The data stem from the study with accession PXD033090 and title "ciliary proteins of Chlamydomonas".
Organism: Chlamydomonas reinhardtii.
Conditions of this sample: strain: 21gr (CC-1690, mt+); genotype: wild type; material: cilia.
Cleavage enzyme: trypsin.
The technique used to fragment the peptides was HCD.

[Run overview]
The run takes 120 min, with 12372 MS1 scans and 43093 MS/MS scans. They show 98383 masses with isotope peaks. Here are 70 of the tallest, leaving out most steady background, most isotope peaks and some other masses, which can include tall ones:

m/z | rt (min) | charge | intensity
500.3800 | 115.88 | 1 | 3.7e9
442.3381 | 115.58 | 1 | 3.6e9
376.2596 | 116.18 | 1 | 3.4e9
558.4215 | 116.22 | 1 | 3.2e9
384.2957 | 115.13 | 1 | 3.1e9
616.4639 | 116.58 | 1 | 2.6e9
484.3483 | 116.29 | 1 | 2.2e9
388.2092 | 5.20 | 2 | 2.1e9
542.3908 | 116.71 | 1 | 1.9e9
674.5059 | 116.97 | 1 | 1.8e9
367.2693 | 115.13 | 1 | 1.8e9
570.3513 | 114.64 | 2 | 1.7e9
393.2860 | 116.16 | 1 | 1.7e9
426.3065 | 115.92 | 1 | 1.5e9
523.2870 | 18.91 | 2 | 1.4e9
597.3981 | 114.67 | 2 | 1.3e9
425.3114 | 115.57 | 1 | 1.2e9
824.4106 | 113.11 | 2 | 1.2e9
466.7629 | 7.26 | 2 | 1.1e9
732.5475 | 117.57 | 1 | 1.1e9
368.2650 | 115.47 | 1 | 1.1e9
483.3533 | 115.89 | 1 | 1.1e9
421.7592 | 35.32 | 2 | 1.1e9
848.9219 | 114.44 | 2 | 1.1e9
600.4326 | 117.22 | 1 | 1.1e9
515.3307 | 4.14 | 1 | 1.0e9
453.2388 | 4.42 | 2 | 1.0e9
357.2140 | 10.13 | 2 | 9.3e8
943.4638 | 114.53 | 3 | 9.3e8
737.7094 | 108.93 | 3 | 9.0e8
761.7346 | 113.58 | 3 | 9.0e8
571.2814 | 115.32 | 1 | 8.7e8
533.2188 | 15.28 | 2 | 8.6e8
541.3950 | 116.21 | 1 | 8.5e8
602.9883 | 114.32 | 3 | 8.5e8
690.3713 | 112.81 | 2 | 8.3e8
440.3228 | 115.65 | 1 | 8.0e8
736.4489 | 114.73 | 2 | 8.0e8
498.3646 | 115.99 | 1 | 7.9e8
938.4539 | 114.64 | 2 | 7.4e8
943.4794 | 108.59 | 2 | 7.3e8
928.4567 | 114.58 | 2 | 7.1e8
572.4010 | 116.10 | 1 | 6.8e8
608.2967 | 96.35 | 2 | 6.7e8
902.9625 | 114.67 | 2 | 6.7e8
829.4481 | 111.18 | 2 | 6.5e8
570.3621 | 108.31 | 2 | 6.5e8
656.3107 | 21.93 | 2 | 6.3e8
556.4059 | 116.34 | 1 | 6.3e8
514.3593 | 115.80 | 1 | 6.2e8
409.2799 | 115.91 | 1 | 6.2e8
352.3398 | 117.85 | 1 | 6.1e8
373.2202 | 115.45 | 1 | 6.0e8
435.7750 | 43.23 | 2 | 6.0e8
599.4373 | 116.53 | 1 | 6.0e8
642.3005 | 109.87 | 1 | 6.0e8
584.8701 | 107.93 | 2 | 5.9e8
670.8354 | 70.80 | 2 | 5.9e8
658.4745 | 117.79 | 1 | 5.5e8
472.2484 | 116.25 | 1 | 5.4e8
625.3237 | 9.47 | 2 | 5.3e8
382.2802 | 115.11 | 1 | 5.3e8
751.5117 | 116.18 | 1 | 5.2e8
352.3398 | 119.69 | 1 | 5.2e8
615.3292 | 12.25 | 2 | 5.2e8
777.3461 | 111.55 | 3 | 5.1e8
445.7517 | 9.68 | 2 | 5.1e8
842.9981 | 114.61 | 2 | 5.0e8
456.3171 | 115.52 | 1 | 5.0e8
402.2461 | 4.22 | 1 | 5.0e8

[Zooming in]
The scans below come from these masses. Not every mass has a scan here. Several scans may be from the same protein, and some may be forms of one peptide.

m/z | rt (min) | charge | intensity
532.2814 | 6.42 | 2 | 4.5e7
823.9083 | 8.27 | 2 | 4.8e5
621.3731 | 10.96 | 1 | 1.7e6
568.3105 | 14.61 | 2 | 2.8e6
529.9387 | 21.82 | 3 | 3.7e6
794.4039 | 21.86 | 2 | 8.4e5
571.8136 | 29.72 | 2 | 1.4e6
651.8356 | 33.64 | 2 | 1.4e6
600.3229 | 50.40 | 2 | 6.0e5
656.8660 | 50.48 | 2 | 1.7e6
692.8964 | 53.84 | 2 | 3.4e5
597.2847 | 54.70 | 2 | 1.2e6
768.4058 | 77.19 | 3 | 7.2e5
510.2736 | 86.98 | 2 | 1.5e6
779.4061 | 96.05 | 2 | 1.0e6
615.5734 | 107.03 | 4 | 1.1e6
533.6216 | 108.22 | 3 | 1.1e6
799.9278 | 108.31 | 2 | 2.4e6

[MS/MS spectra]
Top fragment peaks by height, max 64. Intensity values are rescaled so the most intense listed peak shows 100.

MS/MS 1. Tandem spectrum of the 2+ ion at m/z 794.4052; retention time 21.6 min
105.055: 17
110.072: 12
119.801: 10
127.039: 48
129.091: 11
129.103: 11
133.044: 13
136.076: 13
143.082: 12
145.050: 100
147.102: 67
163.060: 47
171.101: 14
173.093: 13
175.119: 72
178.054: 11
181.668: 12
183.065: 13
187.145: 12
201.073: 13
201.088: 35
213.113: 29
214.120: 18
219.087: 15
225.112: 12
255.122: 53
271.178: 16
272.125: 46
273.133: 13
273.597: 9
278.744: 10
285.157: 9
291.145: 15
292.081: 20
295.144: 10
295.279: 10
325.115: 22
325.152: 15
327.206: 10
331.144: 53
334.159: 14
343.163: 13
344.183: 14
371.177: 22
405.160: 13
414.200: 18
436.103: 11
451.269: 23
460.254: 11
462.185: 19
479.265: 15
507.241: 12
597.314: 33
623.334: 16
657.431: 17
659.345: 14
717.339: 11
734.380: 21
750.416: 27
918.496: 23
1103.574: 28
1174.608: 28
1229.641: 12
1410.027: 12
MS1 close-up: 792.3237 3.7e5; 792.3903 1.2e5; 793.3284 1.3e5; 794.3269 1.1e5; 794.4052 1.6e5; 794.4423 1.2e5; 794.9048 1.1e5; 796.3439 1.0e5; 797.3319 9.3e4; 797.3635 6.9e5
Peak identities: y1+ 175.12; y4+ 460.25; y5+ 597.31; y6+ 734.38; y8+ 918.50; y10+ 1103.57; y11+ 1174.61; y12++ 623.33; b2+ 201.09; b3+ 272.13; b4+ 343.16; b5+ 414.20; y6-NH3+ 717.34; b4-H2O+ 325.15; a2+ 173.09; AAA internal 214.12; AAAA internal 285.16; Imm-H 110.07
ID: AEAAAAGQALHHAVDR (secure)

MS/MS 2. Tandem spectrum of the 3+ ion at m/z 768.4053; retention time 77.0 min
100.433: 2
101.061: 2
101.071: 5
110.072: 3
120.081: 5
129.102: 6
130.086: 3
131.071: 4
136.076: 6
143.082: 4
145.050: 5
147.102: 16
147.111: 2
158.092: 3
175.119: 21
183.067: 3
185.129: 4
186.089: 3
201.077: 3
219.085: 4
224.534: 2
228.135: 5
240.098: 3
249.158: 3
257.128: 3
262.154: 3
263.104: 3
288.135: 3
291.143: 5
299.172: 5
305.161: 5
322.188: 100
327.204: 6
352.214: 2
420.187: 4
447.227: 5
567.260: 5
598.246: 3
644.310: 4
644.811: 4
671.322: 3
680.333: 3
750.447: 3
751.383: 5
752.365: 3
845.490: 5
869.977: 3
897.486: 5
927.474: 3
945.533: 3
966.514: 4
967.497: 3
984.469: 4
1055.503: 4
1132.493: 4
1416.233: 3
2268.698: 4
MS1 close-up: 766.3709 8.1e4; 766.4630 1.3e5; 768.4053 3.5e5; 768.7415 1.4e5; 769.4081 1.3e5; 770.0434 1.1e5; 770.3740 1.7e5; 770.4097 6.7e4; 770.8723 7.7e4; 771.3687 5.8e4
Peak identities: y1+ 175.12; y2+ 262.15; y6++ 352.21; y8+ 845.49; y19++ 897.49; b2+ 143.08; b6+ 567.26; b14++ 644.81; b15++ 680.33; y1-NH3+ 158.09; b15-H2O++ 671.32; Imm-Q 101.07; Imm-H 110.07
ID: AATQ[Deamidated]HGPRPGADGAAVAASQLLSR (uncertain)

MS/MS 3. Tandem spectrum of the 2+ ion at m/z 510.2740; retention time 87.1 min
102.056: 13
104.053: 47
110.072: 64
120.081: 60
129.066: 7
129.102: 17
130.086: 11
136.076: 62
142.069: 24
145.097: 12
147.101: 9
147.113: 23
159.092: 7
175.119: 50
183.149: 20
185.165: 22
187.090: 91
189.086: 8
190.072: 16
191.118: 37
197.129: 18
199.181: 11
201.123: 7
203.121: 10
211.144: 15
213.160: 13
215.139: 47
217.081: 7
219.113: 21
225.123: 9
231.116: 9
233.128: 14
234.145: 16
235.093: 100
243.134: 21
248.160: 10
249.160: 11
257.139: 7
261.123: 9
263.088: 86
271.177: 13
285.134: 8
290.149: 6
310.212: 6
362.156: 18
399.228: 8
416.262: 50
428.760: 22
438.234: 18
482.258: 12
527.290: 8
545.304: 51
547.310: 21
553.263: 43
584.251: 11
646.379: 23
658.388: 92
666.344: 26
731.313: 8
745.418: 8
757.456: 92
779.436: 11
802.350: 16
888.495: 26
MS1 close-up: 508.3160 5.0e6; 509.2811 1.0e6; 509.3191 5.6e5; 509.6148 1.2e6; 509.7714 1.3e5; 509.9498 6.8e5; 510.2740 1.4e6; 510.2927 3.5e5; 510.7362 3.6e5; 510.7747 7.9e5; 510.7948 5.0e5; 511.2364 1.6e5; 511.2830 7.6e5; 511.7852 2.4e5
Peak identities: y1+ 175.12; y4+ 416.26; y5+ 545.30; y6+ 658.39; y7+ 757.46; y8+ 888.50; b2+ 263.09; b3+ 362.16; y2-NH3+ 271.18; y5-H2O+ 527.29; a2+ 235.09; Imm-E 102.06; Imm-M 104.05
ID: MMVLEGALR (secure)

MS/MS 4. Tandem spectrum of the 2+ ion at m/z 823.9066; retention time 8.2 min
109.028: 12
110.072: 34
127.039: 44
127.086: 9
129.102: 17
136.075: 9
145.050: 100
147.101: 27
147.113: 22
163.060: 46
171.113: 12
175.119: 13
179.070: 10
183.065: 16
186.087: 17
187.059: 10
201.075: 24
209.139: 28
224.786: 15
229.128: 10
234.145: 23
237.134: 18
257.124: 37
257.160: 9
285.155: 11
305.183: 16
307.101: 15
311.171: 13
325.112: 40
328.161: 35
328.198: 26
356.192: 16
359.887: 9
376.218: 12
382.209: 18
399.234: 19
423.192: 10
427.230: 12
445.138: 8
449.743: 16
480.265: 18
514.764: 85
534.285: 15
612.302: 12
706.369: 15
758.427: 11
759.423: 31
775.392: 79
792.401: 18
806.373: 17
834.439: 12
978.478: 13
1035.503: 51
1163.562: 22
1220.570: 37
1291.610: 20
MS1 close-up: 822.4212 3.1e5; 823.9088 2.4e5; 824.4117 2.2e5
Peak identities: y1+ 147.11; y2+ 234.15; y3+ 305.18; y4+ 376.22; y6+ 534.29; y8+ 706.37; y10+ 834.44; y12+ 978.48; y13+ 1035.50; y15+ 1163.56; y16+ 1220.57; y17+ 1291.61; b2+ 171.11; b4+ 285.16; b5+ 356.19; b6+ 427.23; b9+ 612.30; y1-H2O+ 129.10; a4+ 257.16; a5+ 328.20; a6+ 399.23; AGG internal 186.09; AGGA internal 257.12
ID: VAGGAAGGAGGSGAATSAAASK (secure)

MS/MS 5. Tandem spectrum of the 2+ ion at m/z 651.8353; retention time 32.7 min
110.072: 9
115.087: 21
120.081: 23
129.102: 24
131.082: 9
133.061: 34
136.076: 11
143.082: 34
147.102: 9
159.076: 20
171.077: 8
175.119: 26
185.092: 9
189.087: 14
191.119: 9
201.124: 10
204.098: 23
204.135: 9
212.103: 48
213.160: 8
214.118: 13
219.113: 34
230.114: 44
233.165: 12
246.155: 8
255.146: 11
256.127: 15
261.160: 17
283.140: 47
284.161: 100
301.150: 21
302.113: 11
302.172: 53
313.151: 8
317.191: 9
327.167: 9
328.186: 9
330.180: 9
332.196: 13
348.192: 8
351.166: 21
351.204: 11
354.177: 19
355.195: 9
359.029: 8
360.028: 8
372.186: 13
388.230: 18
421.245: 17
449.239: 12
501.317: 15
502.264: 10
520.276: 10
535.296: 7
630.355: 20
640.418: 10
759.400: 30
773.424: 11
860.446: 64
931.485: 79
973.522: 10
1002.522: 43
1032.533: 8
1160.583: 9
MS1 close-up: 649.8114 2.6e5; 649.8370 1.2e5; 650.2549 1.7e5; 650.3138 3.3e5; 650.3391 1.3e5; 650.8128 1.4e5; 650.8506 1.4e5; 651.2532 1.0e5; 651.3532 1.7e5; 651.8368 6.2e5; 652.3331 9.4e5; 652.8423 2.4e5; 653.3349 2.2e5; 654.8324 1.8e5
Peak identities: y1+ 175.12; y2+ 246.16; y3+ 317.19; y4+ 388.23; y5+ 501.32; y6+ 630.36; y7+ 759.40; y8+ 860.45; y9+ 931.49; y10+ 1002.52; y12+ 1160.58; b2+ 143.08; b3+ 230.11; b4+ 301.15; b5+ 372.19; b3-H2O+ 212.10; b4-H2O+ 283.14; b5-H2O+ 354.18; a2+ 115.09; AS-CO internal 131.08; AS internal 159.08; AAA internal 214.12
ID: AASAAATEELAAAR (secure)

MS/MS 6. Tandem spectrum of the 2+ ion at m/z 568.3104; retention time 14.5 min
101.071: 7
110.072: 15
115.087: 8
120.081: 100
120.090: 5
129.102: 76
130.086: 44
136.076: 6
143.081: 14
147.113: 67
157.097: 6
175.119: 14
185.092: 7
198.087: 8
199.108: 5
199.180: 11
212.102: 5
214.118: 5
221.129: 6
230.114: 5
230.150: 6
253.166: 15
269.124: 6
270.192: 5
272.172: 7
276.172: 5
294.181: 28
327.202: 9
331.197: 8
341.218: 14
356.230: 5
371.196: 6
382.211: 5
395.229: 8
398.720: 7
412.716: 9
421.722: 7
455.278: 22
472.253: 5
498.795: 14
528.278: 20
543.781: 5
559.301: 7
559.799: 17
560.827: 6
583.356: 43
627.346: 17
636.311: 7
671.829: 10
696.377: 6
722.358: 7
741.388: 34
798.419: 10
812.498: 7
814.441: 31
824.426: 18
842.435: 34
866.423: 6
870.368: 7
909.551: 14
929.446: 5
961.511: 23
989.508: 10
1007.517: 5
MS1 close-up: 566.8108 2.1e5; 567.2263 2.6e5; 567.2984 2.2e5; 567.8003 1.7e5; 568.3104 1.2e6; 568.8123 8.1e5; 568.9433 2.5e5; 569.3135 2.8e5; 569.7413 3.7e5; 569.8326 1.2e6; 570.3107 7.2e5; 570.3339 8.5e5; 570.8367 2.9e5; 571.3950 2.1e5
Peak identities: y1+ 147.11; y2+ 294.18; y3+ 395.23; y7+ 866.42; b2+ 270.19; b4+ 528.28; b5+ 627.35; b6+ 741.39; b6++ 371.20; b7+ 842.44; b7++ 421.72; b8+ 989.51; y1-H2O+ 129.10; y1-NH3+ 130.09; y2-H2O+ 276.17; b2-NH3+ 253.17; b3-NH3+ 382.21; b7-H2O+ 824.43; b7-H2O++ 412.72; a7+ 814.44; a8+ 961.51; prec-H2O++ 559.30; prec-NH3++ 559.80; VN internal 214.12; Imm-F 120.08
ID: LREEVNTFK (secure)

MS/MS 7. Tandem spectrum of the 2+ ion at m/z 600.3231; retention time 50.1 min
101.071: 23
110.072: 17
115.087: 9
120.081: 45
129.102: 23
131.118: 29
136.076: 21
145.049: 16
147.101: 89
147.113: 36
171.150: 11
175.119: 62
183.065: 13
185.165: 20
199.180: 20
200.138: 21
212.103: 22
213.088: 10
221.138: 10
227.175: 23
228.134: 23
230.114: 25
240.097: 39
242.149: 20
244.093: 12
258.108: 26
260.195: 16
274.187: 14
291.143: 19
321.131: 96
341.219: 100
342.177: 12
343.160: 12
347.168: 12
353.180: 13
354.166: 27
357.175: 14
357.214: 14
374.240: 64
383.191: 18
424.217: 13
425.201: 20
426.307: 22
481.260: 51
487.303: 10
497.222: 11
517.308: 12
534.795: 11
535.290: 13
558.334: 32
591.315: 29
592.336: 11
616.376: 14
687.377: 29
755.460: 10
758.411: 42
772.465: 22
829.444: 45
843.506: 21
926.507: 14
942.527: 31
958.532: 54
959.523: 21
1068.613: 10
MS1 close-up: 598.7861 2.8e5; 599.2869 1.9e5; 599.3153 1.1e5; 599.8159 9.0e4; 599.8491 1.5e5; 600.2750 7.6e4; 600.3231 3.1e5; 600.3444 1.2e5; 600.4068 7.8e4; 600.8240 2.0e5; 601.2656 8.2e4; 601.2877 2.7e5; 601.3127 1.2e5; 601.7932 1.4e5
Peak identities: y1+ 175.12; y4+ 487.30; y5+ 558.33; y6+ 687.38; y7+ 758.41; y8+ 829.44; y9+ 942.53; b2+ 258.11; b2-H2O+ 240.10; b3-H2O+ 353.18; b3-NH3+ 354.17; b4-H2O+ 424.22; b4-NH3+ 425.20; a1+ 101.07; a2+ 230.11; prec-H2O++ 591.32; AAEA internal 343.16
ID: QELAAEAAQLR (secure)

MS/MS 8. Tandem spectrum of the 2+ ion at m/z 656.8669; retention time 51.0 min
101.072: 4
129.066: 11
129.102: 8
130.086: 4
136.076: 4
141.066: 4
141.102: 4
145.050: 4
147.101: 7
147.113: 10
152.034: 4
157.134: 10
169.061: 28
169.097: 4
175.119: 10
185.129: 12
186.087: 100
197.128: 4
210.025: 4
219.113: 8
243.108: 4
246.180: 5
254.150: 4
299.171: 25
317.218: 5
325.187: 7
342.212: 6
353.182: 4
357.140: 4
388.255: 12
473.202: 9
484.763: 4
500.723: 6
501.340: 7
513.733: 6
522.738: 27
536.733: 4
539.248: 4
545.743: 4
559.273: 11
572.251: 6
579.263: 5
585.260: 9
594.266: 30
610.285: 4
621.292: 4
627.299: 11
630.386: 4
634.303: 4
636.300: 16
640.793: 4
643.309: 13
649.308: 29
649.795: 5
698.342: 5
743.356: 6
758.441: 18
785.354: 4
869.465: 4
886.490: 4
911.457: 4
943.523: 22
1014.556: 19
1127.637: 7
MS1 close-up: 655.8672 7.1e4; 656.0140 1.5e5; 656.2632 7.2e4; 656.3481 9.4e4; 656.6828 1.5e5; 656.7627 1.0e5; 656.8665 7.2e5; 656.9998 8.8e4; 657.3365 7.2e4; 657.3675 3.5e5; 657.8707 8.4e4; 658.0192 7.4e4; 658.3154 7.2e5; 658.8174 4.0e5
Peak identities: y1+ 147.11; y2+ 246.18; y3+ 317.22; y4+ 388.26; y5+ 501.34; y6+ 630.39; y8+ 758.44; y9+ 886.49; y10+ 943.52; y11+ 1014.56; y12+ 1127.64; b2+ 186.09; b3+ 299.17; y1-H2O+ 129.10; y1-NH3+ 130.09; y7-H2O++ 342.21; y9-NH3+ 869.47; b2-NH3+ 169.06; b4-NH3+ 353.18; AG internal 129.07; LA-CO internal 157.13; LA internal 185.13; GQG internal 243.11; Imm-Q 101.07
ID: GQLAGQGAELAAVK (secure)

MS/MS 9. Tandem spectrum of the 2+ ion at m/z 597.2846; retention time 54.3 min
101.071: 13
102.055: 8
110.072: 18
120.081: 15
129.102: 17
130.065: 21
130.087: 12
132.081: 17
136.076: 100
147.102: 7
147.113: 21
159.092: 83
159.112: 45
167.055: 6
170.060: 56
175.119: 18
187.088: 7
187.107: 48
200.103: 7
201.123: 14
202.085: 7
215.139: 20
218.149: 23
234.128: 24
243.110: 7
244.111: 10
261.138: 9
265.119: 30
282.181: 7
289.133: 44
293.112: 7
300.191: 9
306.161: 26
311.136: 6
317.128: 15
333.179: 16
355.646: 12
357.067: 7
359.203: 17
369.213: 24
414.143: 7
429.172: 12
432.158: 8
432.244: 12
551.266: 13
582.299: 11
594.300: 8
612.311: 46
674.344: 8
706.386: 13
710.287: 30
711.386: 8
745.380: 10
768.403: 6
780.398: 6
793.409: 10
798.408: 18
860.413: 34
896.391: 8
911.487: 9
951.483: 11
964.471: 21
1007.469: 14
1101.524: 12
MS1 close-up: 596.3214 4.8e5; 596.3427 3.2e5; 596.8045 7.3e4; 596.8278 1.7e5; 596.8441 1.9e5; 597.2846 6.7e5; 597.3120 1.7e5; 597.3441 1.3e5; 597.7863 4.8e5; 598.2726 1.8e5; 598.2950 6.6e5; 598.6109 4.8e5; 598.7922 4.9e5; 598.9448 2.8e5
Peak identities: y1+ 147.11; y2+ 218.15; y3+ 333.18; y4+ 432.24; y6+ 674.34; y7+ 745.38; y8+ 860.41; y9+ 1007.47; y1-H2O+ 129.10; y1-NH3+ 130.09; y2-NH3+ 201.12; a2+ 306.16; DANQ internal 429.17; Imm-Q 101.07; Imm-F 120.08; Imm-W 159.09
ID: WFDANQVDAK (secure)

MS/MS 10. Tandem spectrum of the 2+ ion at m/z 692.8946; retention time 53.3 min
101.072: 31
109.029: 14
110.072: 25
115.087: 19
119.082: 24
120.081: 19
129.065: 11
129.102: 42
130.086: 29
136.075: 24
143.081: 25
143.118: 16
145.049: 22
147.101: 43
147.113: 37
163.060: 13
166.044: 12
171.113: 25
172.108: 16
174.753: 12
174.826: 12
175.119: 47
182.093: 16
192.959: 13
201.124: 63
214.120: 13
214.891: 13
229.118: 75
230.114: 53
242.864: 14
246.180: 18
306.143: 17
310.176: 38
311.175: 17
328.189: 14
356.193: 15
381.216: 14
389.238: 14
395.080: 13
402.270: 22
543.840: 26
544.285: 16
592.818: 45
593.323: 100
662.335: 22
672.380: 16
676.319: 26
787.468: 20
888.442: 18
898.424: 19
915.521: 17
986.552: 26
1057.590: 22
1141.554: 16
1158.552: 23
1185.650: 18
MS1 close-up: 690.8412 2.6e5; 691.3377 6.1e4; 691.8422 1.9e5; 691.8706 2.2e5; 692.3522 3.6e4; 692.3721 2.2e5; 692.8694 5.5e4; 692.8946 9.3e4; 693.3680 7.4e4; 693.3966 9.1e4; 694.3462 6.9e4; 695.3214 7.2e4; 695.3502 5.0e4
Peak identities: y1+ 147.11; y4+ 402.27; y8+ 787.47; y9+ 915.52; y10+ 986.55; y11+ 1057.59; b2+ 229.12; b3+ 328.19; y1-H2O+ 129.10; y1-NH3+ 130.09; b3-H2O+ 310.18; b4-H2O+ 381.22; a2+ 201.12; Imm-Q 101.07
ID: EVVAAQGQTVAALK (secure)

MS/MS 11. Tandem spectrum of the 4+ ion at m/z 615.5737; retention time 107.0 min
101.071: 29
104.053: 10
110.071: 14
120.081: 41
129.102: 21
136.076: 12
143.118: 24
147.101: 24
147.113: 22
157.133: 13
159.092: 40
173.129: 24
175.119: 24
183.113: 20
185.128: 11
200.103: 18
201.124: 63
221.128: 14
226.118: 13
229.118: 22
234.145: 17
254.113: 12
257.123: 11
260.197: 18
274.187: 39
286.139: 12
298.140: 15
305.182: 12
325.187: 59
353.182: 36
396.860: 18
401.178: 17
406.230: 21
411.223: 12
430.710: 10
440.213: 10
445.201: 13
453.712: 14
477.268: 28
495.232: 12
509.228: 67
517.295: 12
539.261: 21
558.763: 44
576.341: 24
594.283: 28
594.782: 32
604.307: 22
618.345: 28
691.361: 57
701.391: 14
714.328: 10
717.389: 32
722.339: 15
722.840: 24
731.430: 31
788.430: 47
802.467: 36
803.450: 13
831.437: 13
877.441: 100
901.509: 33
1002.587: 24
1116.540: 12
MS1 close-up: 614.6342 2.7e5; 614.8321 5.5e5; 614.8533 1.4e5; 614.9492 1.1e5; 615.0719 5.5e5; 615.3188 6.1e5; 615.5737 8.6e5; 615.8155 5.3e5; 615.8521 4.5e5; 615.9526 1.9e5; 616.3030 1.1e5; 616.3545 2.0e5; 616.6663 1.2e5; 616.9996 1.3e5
Peak identities: y1+ 175.12; y2+ 274.19; y5+ 604.31; y6+ 717.39; y7+ 788.43; y8+ 901.51; b9++ 445.20; b10++ 509.23; b11++ 558.76; b12++ 594.28; b14++ 722.34; Imm-Q 101.07; Imm-H 110.07; b12++ 13C 594.78; b14++ 13C 722.84
ID: HEGAHASQAQVAQQLLALNSEVR as its M+2 isotope (secure)

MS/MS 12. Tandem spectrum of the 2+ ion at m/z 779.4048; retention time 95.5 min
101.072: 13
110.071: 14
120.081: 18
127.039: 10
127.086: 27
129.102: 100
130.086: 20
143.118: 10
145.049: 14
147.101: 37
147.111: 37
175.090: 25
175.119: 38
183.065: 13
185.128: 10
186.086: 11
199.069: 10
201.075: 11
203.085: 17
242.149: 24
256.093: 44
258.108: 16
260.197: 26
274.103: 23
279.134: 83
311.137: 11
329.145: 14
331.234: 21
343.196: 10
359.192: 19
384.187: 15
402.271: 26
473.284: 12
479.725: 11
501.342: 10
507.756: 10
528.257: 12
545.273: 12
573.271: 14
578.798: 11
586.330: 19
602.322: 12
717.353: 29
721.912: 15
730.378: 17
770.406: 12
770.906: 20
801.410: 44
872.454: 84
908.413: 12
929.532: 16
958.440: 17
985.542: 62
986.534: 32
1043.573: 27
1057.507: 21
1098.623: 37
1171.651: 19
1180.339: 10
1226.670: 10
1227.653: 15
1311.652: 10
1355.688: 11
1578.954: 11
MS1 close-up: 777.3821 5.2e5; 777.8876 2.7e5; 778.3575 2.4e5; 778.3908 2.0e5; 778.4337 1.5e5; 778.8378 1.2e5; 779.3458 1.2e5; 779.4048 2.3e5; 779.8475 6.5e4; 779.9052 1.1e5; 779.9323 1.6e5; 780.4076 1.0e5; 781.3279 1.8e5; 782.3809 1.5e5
Peak identities: y1+ 175.12; y4+ 473.28; y5+ 602.32; y6+ 730.38; y7+ 801.41; y8+ 872.45; y9+ 985.54; y10+ 1098.62; y12+ 1226.67; b2+ 203.09; b6+ 573.27; a2+ 175.09; a6+ 545.27; prec-H2O++ 770.41; prec-NH3++ 770.91; GAL internal 242.15; EGA internal 258.11; AQE-H2O internal 311.14; AQE internal 329.15; Imm-Q 101.07
ID: AMEGALLAAQEQVAR (secure)
Apparently also in the isolation window: DTGLKNEEAVVAALK, 2+, precursor 779.43. Ions: y1+ 147.11; y2+ 260.20; b3+ 274.10; y3+ 331.23; y4+ 402.27; y5+ 501.34; y9+ 929.53; b9+ 958.44; y10+ 1043.57; b10+ 1057.51

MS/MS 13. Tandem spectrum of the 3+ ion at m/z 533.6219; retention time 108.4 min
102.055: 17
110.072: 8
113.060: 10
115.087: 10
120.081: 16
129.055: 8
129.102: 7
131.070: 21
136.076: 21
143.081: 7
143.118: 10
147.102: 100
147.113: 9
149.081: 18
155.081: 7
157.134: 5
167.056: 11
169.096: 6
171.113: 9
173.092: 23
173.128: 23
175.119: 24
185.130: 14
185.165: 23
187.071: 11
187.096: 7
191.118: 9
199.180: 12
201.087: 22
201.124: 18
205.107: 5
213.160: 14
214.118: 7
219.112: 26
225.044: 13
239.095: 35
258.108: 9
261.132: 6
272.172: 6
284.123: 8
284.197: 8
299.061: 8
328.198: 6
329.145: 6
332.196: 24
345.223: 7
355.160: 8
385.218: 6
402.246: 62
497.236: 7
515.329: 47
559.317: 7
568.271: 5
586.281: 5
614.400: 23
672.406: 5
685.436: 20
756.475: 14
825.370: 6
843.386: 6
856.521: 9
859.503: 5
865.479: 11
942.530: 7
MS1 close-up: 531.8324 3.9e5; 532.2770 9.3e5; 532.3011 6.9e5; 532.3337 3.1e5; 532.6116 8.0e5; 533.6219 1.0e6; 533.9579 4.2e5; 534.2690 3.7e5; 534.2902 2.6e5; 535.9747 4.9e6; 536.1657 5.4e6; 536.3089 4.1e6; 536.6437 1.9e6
Peak identities: y1+ 175.12; y3+ 345.22; y4+ 402.25; y5+ 515.33; y6+ 614.40; y7+ 685.44; y8+ 756.48; y10+ 942.53; b2+ 201.09; b7+ 586.28; b10+ 843.39; y3-NH3+ 328.20; y4-NH3+ 385.22; b3-H2O+ 284.12; b4-H2O+ 355.16; b6-H2O+ 497.24; b7-H2O+ 568.27; b10-H2O+ 825.37; a2+ 173.09; AAA internal 214.12; AGE internal 258.11; AVL internal 284.20; AAGE internal 329.15; Imm-E 102.06
ID: AETAAAAAGEAAVLGGLR (secure)

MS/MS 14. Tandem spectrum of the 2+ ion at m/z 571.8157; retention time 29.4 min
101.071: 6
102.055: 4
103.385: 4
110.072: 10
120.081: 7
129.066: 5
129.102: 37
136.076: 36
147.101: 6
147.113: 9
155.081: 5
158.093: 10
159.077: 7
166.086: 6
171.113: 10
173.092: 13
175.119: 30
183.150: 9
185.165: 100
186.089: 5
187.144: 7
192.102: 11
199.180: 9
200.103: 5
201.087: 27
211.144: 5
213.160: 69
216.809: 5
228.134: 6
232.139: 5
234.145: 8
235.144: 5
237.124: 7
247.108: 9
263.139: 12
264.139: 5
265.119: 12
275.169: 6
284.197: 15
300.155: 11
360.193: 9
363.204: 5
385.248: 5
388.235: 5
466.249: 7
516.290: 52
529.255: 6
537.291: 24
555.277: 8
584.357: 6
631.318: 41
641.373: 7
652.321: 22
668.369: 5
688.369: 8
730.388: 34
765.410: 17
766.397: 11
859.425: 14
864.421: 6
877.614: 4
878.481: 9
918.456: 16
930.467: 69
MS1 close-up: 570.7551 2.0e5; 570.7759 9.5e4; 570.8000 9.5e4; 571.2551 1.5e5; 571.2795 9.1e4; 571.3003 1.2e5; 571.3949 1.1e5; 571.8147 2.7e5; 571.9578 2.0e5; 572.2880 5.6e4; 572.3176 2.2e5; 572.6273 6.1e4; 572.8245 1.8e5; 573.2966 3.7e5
Peak identities: y1+ 175.12; y4+ 388.24; y6+ 516.29; y7+ 631.32; y8+ 730.39; y9+ 859.43; y10+ 930.47; b2+ 213.16; b3+ 284.20; y1-NH3+ 158.09; a2+ 185.17; GA-CO internal 101.07; GA internal 129.07; VA internal 171.11; AE-CO internal 173.09; GAA internal 200.10; AE internal 201.09; VAE internal 300.16; Imm-E 102.06
ID: LVAEVDGAAAAR (secure)

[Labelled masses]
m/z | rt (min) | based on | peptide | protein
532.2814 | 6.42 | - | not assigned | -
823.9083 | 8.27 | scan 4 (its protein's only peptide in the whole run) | VAGGAAGGAGGSGAATSAAASK | TATA-binding protein interacting (TIP20) domain-containing protein (A0A2K3DXH4) (rests on one peptide)
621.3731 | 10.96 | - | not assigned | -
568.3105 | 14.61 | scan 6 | LREEVNTFK | Uncharacterized protein (A0A2K3CNK3)
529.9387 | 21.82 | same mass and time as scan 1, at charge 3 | AEAAAAGQALHHAVDR | Uncharacterized protein (A0A2K3CNK3)
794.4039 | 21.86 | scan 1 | AEAAAAGQALHHAVDR | Uncharacterized protein (A0A2K3CNK3)
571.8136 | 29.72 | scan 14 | LVAEVDGAAAAR | Uncharacterized protein (A0A2K3CNK3)
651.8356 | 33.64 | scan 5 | AASAAATEELAAAR | Uncharacterized protein (A0A2K3CNK3)
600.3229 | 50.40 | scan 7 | QELAAEAAQLR | Uncharacterized protein (A0A2K3D479)
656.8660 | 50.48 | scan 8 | GQLAGQGAELAAVK | Uncharacterized protein (A0A2K3CNK3)
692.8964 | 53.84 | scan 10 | EVVAAQGQTVAALK | Uncharacterized protein (A0A2K3D479)
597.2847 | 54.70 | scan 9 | WFDANQVDAK | Uncharacterized protein (A0A2K3CNK3)
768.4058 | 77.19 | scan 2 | AATQ[Deamidated]HGPRPGADGAAVAASQLLSR (uncertain) | Uncharacterized protein (A0A2K3D479), if the peptide is right
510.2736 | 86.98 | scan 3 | MMVLEGALR | Uncharacterized protein (A0A2K3CNK3)
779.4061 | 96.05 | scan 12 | AMEGALLAAQEQVAR | Uncharacterized protein (A0A2K3CNK3)
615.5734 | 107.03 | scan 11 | HEGAHASQAQVAQQLLALNSEVR as its M+2 isotope | Uncharacterized protein (A0A2K3CNK3)
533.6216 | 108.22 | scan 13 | AETAAAAAGEAAVLGGLR | Uncharacterized protein (A0A2K3CNK3)
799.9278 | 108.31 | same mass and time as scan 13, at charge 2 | AETAAAAAGEAAVLGGLR | Uncharacterized protein (A0A2K3CNK3)

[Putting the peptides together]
- Scans 1, 3, 5, 6, 8, 9, 11, 12, 13 and 14: 10 peptides of Uncharacterized protein (CHLRE_18g749797v5, A0A2K3CNK3). These scans cover residues 234-256, 360-375, 392-409, 446-460, 476-487, 517-525, 696-723, 782-791 and 1003-1011 of its 1801 residues.
- Scans 7 and 10: 2 peptides of Uncharacterized protein (CHLRE_12g522200v5, A0A2K3D479). These scans cover residues 631-655 of its 1345 residues. Scan 2 may belong here too.